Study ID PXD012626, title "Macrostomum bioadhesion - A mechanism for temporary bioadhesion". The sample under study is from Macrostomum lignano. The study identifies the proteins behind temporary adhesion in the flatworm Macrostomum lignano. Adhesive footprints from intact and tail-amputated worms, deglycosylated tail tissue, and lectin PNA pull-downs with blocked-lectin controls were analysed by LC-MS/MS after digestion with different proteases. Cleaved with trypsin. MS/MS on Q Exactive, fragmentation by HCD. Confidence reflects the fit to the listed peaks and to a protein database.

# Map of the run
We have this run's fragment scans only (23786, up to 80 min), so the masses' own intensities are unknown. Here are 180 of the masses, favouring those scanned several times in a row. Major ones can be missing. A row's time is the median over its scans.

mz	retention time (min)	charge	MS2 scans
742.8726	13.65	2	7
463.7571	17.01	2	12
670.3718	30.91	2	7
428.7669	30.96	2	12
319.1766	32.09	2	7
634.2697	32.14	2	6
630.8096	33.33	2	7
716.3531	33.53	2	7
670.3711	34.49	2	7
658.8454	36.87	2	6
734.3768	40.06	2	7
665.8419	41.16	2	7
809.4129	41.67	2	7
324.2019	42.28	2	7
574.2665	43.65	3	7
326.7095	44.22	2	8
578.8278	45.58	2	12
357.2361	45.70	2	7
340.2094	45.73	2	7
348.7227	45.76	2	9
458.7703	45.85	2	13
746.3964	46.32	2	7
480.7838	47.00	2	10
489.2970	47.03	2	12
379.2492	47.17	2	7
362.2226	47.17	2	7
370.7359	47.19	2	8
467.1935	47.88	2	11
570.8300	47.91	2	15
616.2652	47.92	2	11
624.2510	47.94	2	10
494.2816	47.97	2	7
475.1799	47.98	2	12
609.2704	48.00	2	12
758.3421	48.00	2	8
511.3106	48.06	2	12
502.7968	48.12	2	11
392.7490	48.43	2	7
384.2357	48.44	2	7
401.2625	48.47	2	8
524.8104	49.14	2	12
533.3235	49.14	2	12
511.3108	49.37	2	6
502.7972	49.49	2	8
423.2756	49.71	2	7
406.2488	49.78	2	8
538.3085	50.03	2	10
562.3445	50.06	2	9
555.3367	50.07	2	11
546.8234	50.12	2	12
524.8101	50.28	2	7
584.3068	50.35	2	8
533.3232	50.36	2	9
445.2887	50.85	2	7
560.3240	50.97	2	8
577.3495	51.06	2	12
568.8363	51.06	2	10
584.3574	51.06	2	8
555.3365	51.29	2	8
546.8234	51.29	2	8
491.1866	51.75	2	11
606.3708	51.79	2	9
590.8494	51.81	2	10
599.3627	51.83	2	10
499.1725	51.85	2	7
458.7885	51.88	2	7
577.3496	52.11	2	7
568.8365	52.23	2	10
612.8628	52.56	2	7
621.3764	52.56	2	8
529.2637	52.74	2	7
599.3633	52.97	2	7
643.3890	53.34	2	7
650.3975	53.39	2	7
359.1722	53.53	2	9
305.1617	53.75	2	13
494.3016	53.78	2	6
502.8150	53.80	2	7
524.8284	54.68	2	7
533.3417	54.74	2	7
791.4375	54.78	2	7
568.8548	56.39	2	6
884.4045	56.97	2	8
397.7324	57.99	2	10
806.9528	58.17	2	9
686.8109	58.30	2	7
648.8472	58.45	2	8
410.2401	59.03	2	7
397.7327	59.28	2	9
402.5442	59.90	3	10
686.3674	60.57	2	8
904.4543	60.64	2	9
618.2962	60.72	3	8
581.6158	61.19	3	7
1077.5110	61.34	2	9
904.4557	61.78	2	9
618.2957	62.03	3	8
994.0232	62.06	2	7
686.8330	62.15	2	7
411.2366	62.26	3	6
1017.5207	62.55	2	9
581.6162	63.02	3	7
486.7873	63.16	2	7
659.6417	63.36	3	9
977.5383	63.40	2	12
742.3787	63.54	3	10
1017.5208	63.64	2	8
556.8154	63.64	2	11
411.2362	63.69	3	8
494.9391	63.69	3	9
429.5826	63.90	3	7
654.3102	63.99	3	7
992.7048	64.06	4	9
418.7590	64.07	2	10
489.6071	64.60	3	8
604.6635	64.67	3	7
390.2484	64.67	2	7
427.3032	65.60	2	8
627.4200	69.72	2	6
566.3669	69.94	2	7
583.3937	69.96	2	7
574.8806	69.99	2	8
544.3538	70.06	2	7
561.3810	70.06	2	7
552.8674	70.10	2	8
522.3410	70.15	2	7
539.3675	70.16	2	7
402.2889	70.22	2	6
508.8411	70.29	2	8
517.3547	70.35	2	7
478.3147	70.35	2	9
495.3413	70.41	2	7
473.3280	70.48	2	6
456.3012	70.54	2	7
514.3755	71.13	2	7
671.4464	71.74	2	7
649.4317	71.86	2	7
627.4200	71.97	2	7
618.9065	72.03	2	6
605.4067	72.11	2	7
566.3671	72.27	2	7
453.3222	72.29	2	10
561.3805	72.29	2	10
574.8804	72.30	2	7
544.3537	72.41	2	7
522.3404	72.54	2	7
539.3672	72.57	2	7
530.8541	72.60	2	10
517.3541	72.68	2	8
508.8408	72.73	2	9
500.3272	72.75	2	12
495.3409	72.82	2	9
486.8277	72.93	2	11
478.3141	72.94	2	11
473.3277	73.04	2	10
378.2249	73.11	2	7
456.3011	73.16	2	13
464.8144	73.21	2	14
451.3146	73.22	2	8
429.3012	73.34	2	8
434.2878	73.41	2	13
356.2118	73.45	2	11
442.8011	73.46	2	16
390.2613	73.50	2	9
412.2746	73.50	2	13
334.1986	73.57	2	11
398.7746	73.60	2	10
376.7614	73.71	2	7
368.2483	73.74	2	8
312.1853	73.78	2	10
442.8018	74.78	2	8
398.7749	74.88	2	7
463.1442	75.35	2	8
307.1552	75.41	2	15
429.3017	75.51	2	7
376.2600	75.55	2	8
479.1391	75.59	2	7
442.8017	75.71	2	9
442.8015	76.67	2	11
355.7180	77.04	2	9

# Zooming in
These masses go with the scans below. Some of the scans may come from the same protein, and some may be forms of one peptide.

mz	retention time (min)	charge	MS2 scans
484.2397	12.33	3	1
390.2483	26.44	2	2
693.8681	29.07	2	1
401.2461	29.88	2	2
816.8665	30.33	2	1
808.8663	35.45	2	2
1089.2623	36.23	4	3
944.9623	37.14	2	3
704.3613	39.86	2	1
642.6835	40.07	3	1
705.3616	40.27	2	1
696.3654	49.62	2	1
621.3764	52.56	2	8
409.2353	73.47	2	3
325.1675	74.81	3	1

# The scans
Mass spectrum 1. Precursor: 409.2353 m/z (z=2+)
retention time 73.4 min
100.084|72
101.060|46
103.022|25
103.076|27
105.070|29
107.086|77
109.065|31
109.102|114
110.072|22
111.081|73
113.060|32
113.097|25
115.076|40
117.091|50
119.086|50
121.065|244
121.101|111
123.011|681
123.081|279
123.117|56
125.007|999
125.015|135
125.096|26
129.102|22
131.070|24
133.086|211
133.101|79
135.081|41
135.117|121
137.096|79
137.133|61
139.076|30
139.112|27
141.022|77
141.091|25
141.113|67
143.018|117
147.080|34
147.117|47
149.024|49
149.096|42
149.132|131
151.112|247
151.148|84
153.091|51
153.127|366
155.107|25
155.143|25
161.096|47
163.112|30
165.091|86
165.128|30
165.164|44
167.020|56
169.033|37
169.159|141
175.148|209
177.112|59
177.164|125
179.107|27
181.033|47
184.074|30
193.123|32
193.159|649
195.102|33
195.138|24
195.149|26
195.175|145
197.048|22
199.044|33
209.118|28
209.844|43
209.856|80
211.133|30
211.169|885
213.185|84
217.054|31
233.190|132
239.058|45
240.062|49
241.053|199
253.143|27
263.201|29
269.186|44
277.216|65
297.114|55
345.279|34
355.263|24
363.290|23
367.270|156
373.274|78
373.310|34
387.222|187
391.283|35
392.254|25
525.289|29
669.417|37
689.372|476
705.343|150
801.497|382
Fragment ions: -
Candidate sequences: unassigned

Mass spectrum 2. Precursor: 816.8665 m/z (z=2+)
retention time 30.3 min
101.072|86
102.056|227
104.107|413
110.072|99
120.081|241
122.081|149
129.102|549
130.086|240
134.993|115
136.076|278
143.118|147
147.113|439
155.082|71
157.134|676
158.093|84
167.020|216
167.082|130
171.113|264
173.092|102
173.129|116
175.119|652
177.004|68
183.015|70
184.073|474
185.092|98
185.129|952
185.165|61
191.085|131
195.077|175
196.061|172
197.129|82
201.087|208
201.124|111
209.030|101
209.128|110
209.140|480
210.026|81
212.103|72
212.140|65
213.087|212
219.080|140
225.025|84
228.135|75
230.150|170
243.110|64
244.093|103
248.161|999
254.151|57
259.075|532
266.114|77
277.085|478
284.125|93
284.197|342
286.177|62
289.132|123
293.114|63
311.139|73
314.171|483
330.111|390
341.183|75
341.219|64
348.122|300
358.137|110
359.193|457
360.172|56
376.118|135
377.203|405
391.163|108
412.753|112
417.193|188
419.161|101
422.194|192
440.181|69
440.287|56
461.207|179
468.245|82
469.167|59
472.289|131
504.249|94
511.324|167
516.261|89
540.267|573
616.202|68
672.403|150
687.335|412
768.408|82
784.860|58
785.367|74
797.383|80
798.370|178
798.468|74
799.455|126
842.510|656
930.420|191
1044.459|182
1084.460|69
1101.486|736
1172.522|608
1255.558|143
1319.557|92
Fragment ions: [(101.072, "imm Q"), (102.056, "imm E"), (120.081, "imm F"), (129.102, "y1-H2O"), (130.086, "y1-NH3"), (136.076, "imm Y"), (147.113, "y1"), (157.134, "a2"), (173.092, "int AE-CO"), (185.129, "b2"), (191.085, "int M[Oxidation]A-CO"), (201.087, "int AE"), (219.080, "int M[Oxidation]A"), (230.150, "y2-H2O"), (243.110, "int AGN"), (244.093, "int DQ"), (248.161, "y2"), (259.075, "int EM[Oxidation]-H2O"), (277.085, "int EM[Oxidation]"), (286.177, "a3"), (293.114, "int YE"), (311.139, "int FY"), (314.171, "b3"), (330.111, "int AEM[Oxidation]-H2O"), (348.122, "int AEM[Oxidation]"), (358.137, "int NDQ"), (359.193, "y3-H2O"), (377.203, "y3"), (391.163, "int DQF"), (419.161, "int AEM[Oxidation]A"), (440.181, "int FYE"), (461.207, "b4"), (468.245, "b5-CH4SO"), (540.267, "y4"), (687.335, "y5"), (784.860, "prec-CH4SO^2"), (785.367, "prec-CH4SO^2+i"), (797.383, "y6-H2O"), (798.370, "y6-NH3"), (930.420, "y7"), (1044.459, "y8"), (1084.460, "y9-NH3"), (1101.486, "y9"), (1172.522, "y10"), (1255.558, "y11-CH4SO"), (1319.557, "y11")]
Candidate sequences:
1. LAEM[Oxidation]AGNDQFYETK, probability 99%
Source protein: Uncharacterized protein (BOX15_Mlig014936g1, A0A267G731)

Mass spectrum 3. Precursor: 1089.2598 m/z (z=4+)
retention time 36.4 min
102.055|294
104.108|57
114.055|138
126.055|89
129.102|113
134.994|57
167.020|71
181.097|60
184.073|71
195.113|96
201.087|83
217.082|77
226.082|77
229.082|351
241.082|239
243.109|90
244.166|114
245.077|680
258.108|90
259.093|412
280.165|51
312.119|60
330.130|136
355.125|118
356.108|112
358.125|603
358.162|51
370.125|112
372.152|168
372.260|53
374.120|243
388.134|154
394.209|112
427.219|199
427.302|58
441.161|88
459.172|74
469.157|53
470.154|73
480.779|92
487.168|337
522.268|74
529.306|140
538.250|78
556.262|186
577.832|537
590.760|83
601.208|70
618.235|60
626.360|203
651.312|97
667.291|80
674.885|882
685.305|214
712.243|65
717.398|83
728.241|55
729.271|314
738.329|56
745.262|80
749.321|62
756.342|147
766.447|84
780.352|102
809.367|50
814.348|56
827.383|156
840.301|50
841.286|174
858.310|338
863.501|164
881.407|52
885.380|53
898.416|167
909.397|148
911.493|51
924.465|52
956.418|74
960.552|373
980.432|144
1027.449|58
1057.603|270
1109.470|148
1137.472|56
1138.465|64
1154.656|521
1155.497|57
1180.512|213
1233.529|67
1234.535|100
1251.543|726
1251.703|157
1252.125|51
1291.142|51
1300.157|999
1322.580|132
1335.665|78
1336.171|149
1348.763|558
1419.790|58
Fragment ions: -
Candidate sequences: no reliable match

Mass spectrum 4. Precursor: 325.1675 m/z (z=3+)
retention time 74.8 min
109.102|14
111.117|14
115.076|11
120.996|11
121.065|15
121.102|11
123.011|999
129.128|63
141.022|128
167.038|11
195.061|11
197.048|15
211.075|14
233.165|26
Fragment ions: -
Candidate sequences: no confident match

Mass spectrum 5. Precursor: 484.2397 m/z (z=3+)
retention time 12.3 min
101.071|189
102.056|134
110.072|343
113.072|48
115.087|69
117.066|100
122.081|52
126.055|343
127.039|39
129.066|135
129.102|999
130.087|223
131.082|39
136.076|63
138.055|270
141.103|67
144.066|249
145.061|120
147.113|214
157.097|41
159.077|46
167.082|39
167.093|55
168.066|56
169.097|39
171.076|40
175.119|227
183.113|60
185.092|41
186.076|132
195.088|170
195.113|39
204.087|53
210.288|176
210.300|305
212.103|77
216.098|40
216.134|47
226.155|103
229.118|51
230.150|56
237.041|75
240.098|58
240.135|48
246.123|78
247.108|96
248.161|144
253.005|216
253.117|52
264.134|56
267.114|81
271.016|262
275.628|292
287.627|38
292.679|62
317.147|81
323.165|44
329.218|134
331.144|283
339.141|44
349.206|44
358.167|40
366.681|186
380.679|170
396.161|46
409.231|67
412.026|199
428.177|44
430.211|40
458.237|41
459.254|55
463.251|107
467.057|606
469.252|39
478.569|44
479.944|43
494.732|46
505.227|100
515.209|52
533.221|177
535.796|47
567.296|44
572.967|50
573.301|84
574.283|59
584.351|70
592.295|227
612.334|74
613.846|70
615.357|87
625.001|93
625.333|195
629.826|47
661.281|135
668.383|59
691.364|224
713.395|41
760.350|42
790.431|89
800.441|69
Fragment ions: [(101.071, "imm Q"), (102.056, "imm E"), (110.072, "imm H"), (117.066, "a2"), (129.102, "y1-H2O"), (130.087, "y1-NH3"), (145.061, "b2"), (147.113, "y1"), (230.150, "y2-H2O"), (248.161, "y2"), (267.114, "b6^2"), (317.147, "int NTT"), (331.144, "b7^2"), (339.141, "b4"), (349.206, "y3"), (380.679, "b8^2"), (396.161, "b5"), (430.211, "b9^2"), (463.251, "y4"), (478.569, "prec-NH3^3"), (494.732, "b10^2"), (505.227, "a6"), (515.209, "b6-H2O"), (533.221, "b6"), (574.283, "y5-H2O"), (592.295, "y5"), (661.281, "b7"), (691.364, "y6"), (760.350, "b8"), (790.431, "y7")]
Candidate sequences:
1. SGGHGHQVVENTTK, probability 99%
Source protein: Uncharacterized protein (BOX15_Mlig014936g1, A0A267G731)

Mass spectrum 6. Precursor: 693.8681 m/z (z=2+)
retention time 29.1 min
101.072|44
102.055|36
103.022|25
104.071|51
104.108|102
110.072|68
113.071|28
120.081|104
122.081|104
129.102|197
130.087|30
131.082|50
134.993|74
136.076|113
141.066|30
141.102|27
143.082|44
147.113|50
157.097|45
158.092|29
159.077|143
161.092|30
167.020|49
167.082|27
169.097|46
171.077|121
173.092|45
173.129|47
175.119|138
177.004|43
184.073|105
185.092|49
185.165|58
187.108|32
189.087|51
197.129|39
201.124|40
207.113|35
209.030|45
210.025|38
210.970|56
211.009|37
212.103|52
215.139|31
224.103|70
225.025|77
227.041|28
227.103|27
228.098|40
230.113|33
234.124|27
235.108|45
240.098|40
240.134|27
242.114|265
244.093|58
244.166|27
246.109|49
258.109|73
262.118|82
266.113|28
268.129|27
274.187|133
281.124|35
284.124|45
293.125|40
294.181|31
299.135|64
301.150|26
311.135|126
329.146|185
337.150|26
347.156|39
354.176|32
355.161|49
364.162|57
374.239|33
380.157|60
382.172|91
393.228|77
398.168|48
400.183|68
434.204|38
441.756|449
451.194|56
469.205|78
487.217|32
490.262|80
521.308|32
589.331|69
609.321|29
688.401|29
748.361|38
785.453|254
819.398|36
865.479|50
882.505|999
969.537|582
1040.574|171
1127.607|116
Fragment ions: [(102.055, "imm E"), (131.082, "a2"), (141.066, "b2-H2O"), (157.097, "int SP-CO"), (158.092, "y1-NH3"), (159.077, "b2"), (161.092, "int ST-CO"), (167.082, "int SP-H2O"), (169.097, "int VS-H2O"), (171.077, "int ST-H2O"), (175.119, "y1"), (185.092, "int SP"), (187.108, "int VS"), (189.087, "int ST"), (197.129, "int PV"), (228.098, "int SAS-H2O"), (242.114, "b3-H2O"), (246.109, "int SAS"), (274.187, "y2"), (294.181, "int PPV"), (329.146, "b4-H2O"), (347.156, "b4"), (393.228, "y7^2"), (400.183, "b5-H2O"), (441.756, "y8^2"), (487.217, "b6-H2O"), (490.262, "y4"), (589.331, "y5"), (609.321, "int PPVVSE"), (688.401, "y6"), (785.453, "y7"), (865.479, "y8-NH3"), (882.505, "y8"), (969.537, "y9"), (1040.574, "y10"), (1127.607, "y11")]
Candidate sequences:
1. ASTSASPPVVSEVR, probability 99%
Source protein: Enoyl-CoA hydratase domain-containing protein 3, mitochondrial (A0A1I8J4I7)

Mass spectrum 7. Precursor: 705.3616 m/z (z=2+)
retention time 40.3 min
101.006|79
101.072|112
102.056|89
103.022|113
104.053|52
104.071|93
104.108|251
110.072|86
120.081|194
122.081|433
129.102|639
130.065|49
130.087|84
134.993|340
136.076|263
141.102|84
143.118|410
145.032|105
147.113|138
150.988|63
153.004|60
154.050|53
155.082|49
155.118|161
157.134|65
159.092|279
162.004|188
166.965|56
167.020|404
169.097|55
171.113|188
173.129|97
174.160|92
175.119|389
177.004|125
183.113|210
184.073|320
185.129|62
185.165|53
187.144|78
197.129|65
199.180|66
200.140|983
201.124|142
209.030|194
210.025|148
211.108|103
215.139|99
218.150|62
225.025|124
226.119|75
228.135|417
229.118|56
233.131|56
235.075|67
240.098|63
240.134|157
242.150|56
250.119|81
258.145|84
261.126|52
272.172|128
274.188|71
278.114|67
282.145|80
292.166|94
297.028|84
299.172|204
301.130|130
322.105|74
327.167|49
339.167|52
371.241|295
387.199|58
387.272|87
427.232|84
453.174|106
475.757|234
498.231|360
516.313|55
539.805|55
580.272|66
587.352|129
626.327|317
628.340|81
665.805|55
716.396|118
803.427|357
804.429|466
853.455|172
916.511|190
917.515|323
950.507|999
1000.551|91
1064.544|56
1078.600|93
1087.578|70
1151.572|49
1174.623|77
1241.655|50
Fragment ions: [(102.056, "imm E"), (104.053, "imm M"), (143.118, "a2"), (171.113, "b2"), (175.119, "y1"), (240.134, "b3-H2O"), (258.145, "b3"), (274.188, "y2"), (327.167, "b4-H2O"), (387.272, "y3"), (516.313, "y4"), (587.352, "y5"), (716.396, "y6"), (803.427, "y7"), (804.429, "y7+i"), (916.511, "y8"), (917.515, "y8+i")]
Candidate sequences:
1. GLSSM[Oxidation]LSEAEIVR with an M+2 precursor, probability 90%
Source protein: VWFD domain-containing protein (BOX15_Mlig008746g5, A0A267G4B8)

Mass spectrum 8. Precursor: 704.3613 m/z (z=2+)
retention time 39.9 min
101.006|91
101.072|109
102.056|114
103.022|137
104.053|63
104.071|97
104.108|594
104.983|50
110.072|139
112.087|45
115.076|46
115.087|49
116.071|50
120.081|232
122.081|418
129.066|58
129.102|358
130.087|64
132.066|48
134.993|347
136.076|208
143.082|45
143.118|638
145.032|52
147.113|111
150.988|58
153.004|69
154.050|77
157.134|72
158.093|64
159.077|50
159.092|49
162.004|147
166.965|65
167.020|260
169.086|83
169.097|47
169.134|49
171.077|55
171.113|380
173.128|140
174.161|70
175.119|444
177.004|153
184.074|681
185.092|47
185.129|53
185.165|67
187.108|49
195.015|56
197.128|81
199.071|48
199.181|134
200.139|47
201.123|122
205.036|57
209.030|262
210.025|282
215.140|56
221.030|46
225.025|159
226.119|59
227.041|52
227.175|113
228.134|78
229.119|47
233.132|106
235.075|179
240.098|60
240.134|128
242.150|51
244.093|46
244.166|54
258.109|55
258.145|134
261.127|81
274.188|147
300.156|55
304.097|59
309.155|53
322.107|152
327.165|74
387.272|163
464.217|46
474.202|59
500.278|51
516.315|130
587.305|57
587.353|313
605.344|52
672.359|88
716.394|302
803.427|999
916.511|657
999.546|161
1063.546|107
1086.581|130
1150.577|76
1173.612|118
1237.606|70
Fragment ions: [(102.056, "imm E"), (104.053, "imm M"), (112.087, "imm R-NH3"), (143.118, "a2"), (158.093, "y1-NH3"), (171.113, "b2"), (175.119, "y1"), (240.134, "b3-H2O"), (258.145, "b3"), (274.188, "y2"), (304.097, "int SSM[Oxidation]-H2O"), (322.107, "int SSM[Oxidation]"), (327.165, "b4-H2O"), (387.272, "y3"), (474.202, "b5-H2O"), (516.315, "y4"), (587.353, "y5"), (672.359, "prec-CH4SO^2"), (716.394, "y6"), (803.427, "y7"), (916.511, "y8"), (999.546, "y9-CH4SO"), (1063.546, "y9"), (1086.581, "y10-CH4SO"), (1150.577, "y10"), (1173.612, "y11-CH4SO"), (1237.606, "y11")]
Candidate sequences:
1. GLSSM[Oxidation]LSEAEIVR, probability 99%
Source protein: VWFD domain-containing protein (BOX15_Mlig008746g5, A0A267G4B8)

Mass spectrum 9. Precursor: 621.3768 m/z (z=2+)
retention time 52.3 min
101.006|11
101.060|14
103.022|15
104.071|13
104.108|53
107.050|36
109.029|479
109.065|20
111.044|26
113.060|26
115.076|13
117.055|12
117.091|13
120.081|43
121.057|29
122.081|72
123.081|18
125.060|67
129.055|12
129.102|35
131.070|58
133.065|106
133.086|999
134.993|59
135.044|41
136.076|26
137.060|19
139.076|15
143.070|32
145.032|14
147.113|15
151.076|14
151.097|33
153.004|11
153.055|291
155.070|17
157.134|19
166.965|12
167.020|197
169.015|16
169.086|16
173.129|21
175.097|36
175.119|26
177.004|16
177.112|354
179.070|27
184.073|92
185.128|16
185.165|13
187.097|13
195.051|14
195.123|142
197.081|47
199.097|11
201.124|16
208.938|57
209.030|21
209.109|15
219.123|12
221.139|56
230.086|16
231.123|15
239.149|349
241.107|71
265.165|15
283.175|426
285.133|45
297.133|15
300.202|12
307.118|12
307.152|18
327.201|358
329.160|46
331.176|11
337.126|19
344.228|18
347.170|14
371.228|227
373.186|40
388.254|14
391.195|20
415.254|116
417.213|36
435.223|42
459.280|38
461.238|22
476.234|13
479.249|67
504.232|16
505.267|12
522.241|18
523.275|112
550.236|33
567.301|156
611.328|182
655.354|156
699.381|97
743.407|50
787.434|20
Fragment ions: -
Candidate sequences: not identified

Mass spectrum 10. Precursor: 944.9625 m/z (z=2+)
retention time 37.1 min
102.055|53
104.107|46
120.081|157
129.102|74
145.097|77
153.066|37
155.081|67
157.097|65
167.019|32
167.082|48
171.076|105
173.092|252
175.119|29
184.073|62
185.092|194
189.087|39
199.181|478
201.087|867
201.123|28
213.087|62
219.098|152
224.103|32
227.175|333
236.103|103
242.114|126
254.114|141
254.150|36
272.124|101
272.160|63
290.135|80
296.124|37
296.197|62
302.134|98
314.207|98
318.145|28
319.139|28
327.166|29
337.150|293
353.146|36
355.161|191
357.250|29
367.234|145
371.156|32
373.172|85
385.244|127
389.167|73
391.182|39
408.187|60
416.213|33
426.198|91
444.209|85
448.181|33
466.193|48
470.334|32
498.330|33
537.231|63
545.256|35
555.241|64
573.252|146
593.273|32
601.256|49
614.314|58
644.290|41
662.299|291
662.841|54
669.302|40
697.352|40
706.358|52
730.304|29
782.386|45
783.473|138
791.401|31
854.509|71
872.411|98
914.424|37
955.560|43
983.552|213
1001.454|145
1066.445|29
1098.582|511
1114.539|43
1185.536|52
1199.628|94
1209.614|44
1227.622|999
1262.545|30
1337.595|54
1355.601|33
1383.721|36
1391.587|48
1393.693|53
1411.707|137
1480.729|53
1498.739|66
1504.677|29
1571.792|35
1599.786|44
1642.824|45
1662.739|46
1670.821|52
Fragment ions: [(102.055, "imm E"), (145.097, "int TA-CO"), (155.081, "int TA-H2O"), (157.097, "int PS-CO"), (167.082, "int PS-H2O"), (171.076, "int ST-H2O"), (173.092, "int TA"), (185.092, "int PS"), (189.087, "int ST"), (199.181, "a2"), (201.087, "y2-H2O"), (201.123, "int LS"), (219.098, "y2"), (227.175, "b2"), (254.150, "int LSA-H2O"), (272.124, "y3-H2O"), (272.160, "int LSA"), (290.135, "y3"), (296.197, "b3-H2O"), (302.134, "int TAE"), (314.207, "b3"), (357.250, "a4"), (367.234, "b4-H2O"), (373.172, "y4-H2O"), (385.244, "b4"), (389.167, "int STAE"), (391.182, "y4"), (444.209, "int PSSTA"), (470.334, "a5"), (498.330, "b5"), (573.252, "int PSSTAE"), (614.314, "b11^2"), (644.290, "y7-H2O"), (662.299, "y7"), (662.841, "b12^2"), (697.352, "b13-H2O^2"), (706.358, "b13^2"), (783.473, "b7"), (854.509, "b8"), (955.560, "a9"), (983.552, "b9"), (1098.582, "b10"), (1199.628, "a11"), (1209.614, "b11-H2O"), (1227.622, "b11"), (1262.545, "y12"), (1391.587, "y13"), (1393.693, "b13-H2O"), (1411.707, "b13"), (1480.729, "b14-H2O"), (1498.739, "b14"), (1504.677, "y14"), (1571.792, "a15"), (1599.786, "b15"), (1642.824, "a16"), (1662.739, "y16"), (1670.821, "b16")]
Candidate sequences:
1. LLSAIERAEDEPSSTAEA, probability 99%
Source protein: VWFD domain-containing protein (BOX15_Mlig008746g5, A0A267G4B8)

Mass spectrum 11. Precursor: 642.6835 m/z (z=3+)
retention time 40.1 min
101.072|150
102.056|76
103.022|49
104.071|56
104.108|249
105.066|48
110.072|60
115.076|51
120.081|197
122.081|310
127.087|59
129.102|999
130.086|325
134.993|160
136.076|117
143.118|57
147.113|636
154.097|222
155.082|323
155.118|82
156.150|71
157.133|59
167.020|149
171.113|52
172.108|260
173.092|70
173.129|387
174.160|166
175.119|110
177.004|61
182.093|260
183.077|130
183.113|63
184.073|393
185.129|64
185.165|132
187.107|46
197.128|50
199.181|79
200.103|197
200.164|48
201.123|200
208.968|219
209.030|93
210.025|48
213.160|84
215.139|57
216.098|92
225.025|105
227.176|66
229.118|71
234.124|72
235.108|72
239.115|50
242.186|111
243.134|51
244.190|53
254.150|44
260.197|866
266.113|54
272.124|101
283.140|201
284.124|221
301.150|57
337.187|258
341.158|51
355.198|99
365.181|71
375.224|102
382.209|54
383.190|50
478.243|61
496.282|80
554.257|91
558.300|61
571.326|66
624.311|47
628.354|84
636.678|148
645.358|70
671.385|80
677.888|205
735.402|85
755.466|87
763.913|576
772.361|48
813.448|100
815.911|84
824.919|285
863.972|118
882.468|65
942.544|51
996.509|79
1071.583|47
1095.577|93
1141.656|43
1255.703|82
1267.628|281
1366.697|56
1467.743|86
Fragment ions: [(101.072, "a1"), (102.056, "imm E"), (129.102, "y1-H2O"), (130.086, "y1-NH3"), (147.113, "y1"), (172.108, "a2"), (182.093, "b2-H2O"), (183.077, "b2-NH3"), (200.103, "b2"), (242.186, "y2-H2O"), (260.197, "y2"), (272.124, "int VGD"), (283.140, "b3-H2O"), (284.124, "b3-NH3"), (301.150, "b3"), (375.224, "y3"), (382.209, "b4-H2O"), (383.190, "b4-NH3"), (554.257, "b6-H2O"), (628.354, "y11^2"), (636.678, "prec-H2O^3"), (677.888, "y12^2"), (735.402, "y13^2"), (755.466, "y7"), (763.913, "y14^2"), (813.448, "y15^2"), (824.919, "b16-H2O^2"), (863.972, "y16^2"), (1141.656, "y10"), (1255.703, "y11")]
Candidate sequences:
1. QATVGDVNTERPGLLDLK, probability 99%
Source protein: ACB domain-containing protein (BOX15_Mlig029997g1, A0A267EX94)

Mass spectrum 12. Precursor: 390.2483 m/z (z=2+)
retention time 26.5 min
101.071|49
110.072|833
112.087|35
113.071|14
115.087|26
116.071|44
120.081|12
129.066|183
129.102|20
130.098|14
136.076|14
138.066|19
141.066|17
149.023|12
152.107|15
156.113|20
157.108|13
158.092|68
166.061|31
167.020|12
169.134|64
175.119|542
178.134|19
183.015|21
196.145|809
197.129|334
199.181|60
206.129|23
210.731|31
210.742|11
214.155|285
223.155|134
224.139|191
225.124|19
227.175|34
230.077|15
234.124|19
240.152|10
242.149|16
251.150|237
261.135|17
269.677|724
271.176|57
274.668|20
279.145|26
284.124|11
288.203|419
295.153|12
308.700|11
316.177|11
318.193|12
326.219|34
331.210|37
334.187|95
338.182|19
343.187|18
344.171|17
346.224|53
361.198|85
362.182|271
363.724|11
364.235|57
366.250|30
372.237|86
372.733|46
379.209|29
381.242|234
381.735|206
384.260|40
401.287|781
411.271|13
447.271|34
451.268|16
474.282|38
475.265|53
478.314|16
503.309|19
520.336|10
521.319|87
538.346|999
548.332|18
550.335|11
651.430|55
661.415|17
Fragment ions: [(101.071, "a2"), (110.072, "imm H"), (112.087, "imm R-NH3"), (129.066, "b2"), (157.108, "y1-H2O"), (158.092, "y1-NH3"), (175.119, "y1"), (199.181, "int LL-CO"), (214.155, "a3"), (223.155, "int LH-CO"), (224.139, "b3-H2O"), (227.175, "int LL"), (242.149, "b3"), (251.150, "int LH"), (269.677, "y4^2"), (271.176, "y2-NH3"), (288.203, "y2"), (326.219, "y5^2"), (361.198, "b4-H2O"), (364.235, "int LHL"), (379.209, "b4"), (381.242, "prec-H2O^2"), (381.735, "prec-NH3^2"), (384.260, "y3-NH3"), (401.287, "y3"), (474.282, "b5-H2O"), (520.336, "y4-H2O"), (521.319, "y4-NH3"), (538.346, "y4"), (651.430, "y5")]
Candidate sequences:
1. AGLHLLR, probability 98%
Source protein: Plug_translocon domain-containing protein (A0A1I8G2G1)

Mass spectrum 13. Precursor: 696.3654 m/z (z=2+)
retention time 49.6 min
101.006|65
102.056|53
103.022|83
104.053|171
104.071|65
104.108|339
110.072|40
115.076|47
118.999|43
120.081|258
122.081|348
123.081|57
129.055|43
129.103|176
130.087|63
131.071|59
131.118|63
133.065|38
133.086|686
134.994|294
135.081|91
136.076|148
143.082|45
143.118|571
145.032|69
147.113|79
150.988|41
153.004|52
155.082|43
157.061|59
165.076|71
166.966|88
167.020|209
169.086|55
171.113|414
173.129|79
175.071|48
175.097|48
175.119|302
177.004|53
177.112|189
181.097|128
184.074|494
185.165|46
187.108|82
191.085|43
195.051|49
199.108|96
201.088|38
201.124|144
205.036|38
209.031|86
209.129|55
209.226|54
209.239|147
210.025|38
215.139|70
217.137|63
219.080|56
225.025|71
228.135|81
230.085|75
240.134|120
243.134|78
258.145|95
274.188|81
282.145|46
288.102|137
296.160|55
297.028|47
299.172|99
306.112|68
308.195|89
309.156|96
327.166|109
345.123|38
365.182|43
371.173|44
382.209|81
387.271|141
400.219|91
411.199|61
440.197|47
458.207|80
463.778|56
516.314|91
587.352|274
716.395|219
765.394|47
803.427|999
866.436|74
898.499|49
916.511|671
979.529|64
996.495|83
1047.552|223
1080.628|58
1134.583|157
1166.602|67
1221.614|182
Relative to scan 8, this peptide measures about 15.99 Da lighter. Recurring here: scan 8's y1, y2, y3, y4, y5, y6, y7 and y8. Moved by the same mass: that scan's y9 to 1047.552, y10 to 1134.583, y11 to 1221.614.
Fragment ions: [(102.056, "imm E"), (104.053, "imm M"), (143.118, "a2"), (171.113, "b2"), (175.119, "y1"), (240.134, "b3-H2O"), (258.145, "b3"), (274.188, "y2"), (288.102, "int SSM-H2O"), (306.112, "int SSM"), (327.166, "b4-H2O"), (387.271, "y3"), (458.207, "b5-H2O"), (516.314, "y4"), (587.352, "y5"), (716.395, "y6"), (803.427, "y7"), (898.499, "y8-H2O"), (916.511, "y8"), (1047.552, "y9"), (1134.583, "y10"), (1221.614, "y11")]
Candidate sequences:
1. GLSSMLSEAEIVR, probability 99%
Source protein: VWFD domain-containing protein (BOX15_Mlig008746g5, A0A267G4B8)

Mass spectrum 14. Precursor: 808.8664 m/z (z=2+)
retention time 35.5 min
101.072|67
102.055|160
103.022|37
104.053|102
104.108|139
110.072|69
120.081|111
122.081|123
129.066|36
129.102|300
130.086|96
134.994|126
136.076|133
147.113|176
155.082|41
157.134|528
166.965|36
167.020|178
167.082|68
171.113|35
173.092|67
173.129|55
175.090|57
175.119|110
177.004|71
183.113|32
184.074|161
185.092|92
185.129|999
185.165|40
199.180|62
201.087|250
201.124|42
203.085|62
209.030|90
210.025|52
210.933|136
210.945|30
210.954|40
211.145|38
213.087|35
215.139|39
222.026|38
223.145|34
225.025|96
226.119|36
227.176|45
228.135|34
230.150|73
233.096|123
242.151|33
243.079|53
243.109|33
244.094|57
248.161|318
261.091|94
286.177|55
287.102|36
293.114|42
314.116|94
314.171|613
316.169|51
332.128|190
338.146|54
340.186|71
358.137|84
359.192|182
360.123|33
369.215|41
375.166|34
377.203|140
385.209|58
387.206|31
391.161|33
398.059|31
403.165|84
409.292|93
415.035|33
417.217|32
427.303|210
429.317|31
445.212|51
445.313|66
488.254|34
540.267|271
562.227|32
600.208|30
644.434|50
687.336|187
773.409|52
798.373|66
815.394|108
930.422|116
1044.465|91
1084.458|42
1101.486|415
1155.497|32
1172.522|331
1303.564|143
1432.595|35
Against scan 2, this peptide measures about 16.00 Da lighter. Shared peaks include that scan's y2, y3, y4, y5, y7, y8, y9 and y10. Moved by the same mass: scan 2's b4 to 445.212, y11 to 1303.564.
Fragment ions: [(101.072, "imm Q"), (102.055, "imm E"), (104.053, "imm M"), (120.081, "imm F"), (129.066, "int AG"), (129.102, "y1-H2O"), (130.086, "y1-NH3"), (136.076, "imm Y"), (147.113, "y1"), (157.134, "a2"), (173.092, "int AE-CO"), (175.090, "int MA-CO"), (185.129, "b2"), (201.087, "int AE"), (203.085, "int MA"), (230.150, "y2-H2O"), (233.096, "int EM-CO"), (243.079, "int EM-H2O"), (243.109, "int AGN"), (244.094, "int DQ"), (248.161, "y2"), (261.091, "int EM"), (286.177, "a3"), (293.114, "int YE"), (314.116, "int AEM-H2O"), (314.171, "b3"), (332.128, "int AEM"), (358.137, "int NDQ"), (359.192, "y3-H2O"), (377.203, "y3"), (391.161, "int DQF"), (403.165, "int AEMA"), (417.217, "a4"), (445.212, "b4"), (540.267, "y4"), (687.336, "y5"), (798.373, "y6-NH3"), (815.394, "y6"), (930.422, "y7"), (1044.465, "y8"), (1084.458, "y9-NH3"), (1101.486, "y9"), (1155.497, "y10-NH3"), (1172.522, "y10"), (1303.564, "y11"), (1432.595, "y12")]
Candidate sequences:
1. LAEMAGNDQFYETK, probability 99%
Source protein: Uncharacterized protein (BOX15_Mlig014936g1, A0A267G731)

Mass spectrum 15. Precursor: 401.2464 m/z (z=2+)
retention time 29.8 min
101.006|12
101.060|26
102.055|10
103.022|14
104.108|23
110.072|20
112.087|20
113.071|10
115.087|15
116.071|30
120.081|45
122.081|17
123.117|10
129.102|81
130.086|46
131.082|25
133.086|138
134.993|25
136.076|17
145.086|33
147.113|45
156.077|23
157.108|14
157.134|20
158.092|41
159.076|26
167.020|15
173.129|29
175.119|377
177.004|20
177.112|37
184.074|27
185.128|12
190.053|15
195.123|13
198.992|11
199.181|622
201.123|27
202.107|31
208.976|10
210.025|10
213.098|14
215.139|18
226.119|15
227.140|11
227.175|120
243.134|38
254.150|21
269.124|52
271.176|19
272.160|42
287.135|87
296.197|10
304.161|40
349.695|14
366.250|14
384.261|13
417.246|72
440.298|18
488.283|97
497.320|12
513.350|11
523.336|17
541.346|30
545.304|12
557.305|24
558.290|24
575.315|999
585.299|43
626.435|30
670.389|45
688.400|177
Against scan 10, this peptide measures about 1087.43 Da lighter. Recurring here: scan 10's b2. Moved by the same mass: that scan's y13 to 304.161 (y2 here), y14 to 417.246 (y3 here), y16 to 575.315 (y5 here).
Fragment ions: [(102.055, "imm E"), (112.087, "imm R-NH3"), (131.082, "int SA-CO"), (157.108, "y1-H2O"), (157.134, "int AI-CO"), (158.092, "y1-NH3"), (159.076, "int SA"), (173.129, "int LS-CO"), (175.119, "y1"), (185.128, "int AI"), (199.181, "a2"), (201.123, "int LS"), (215.139, "int IE-CO"), (227.175, "b2"), (243.134, "int IE"), (254.150, "int LSA-H2O"), (272.160, "int LSA"), (287.135, "y2-NH3"), (296.197, "b3-H2O"), (304.161, "y2"), (417.246, "y3"), (488.283, "y4"), (557.305, "y5-H2O"), (558.290, "y5-NH3"), (575.315, "y5"), (670.389, "y6-H2O"), (688.400, "y6")]
Candidate sequences:
1. LLSAIER, probability 98%
Source protein: VWFD domain-containing protein (BOX15_Mlig008746g5, A0A267G4B8)

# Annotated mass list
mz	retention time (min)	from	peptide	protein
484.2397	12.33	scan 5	SGGHGHQVVENTTK	Uncharacterized protein (A0A267G731)
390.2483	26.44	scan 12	AGLHLLR	Plug_translocon domain-containing protein (A0A1I8G2G1)
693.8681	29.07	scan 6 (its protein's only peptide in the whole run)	ASTSASPPVVSEVR	Enoyl-CoA hydratase domain-containing protein 3, mitochondrial (A0A1I8J4I7) (rests on one peptide)
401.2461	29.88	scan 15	LLSAIER	VWFD domain-containing protein (A0A267G4B8)
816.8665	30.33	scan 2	LAEM[Oxidation]AGNDQFYETK	Uncharacterized protein (A0A267G731)
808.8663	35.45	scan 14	LAEMAGNDQFYETK	Uncharacterized protein (A0A267G731)
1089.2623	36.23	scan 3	unassigned	-
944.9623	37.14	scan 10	LLSAIERAEDEPSSTAEA	VWFD domain-containing protein (A0A267G4B8)
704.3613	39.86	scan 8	GLSSM[Oxidation]LSEAEIVR	VWFD domain-containing protein (A0A267G4B8)
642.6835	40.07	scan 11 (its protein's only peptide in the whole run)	QATVGDVNTERPGLLDLK	ACB domain-containing protein (A0A267EX94) (rests on one peptide)
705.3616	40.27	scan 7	GLSSM[Oxidation]LSEAEIVR with an M+2 precursor	VWFD domain-containing protein (A0A267G4B8)
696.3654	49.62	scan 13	GLSSMLSEAEIVR	VWFD domain-containing protein (A0A267G4B8)
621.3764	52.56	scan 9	likely a PEG-type polymer or detergent, in a series 44.026 Da apart in neutral mass	-
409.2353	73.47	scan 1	unassigned	-
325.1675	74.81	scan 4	unassigned	-

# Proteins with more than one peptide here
- Scans 2, 5 and 14: 2 peptides of Uncharacterized protein (BOX15_Mlig014936g1, A0A267G731). These scans cover residues 56-69 and 109-122 of its 260 residues.
- Scans 7, 8, 10, 13 and 15: 3 peptides of VWFD domain-containing protein (BOX15_Mlig008746g5, A0A267G4B8). These scans cover residues 2117-2129 and 2133-2150 of its 2152 residues.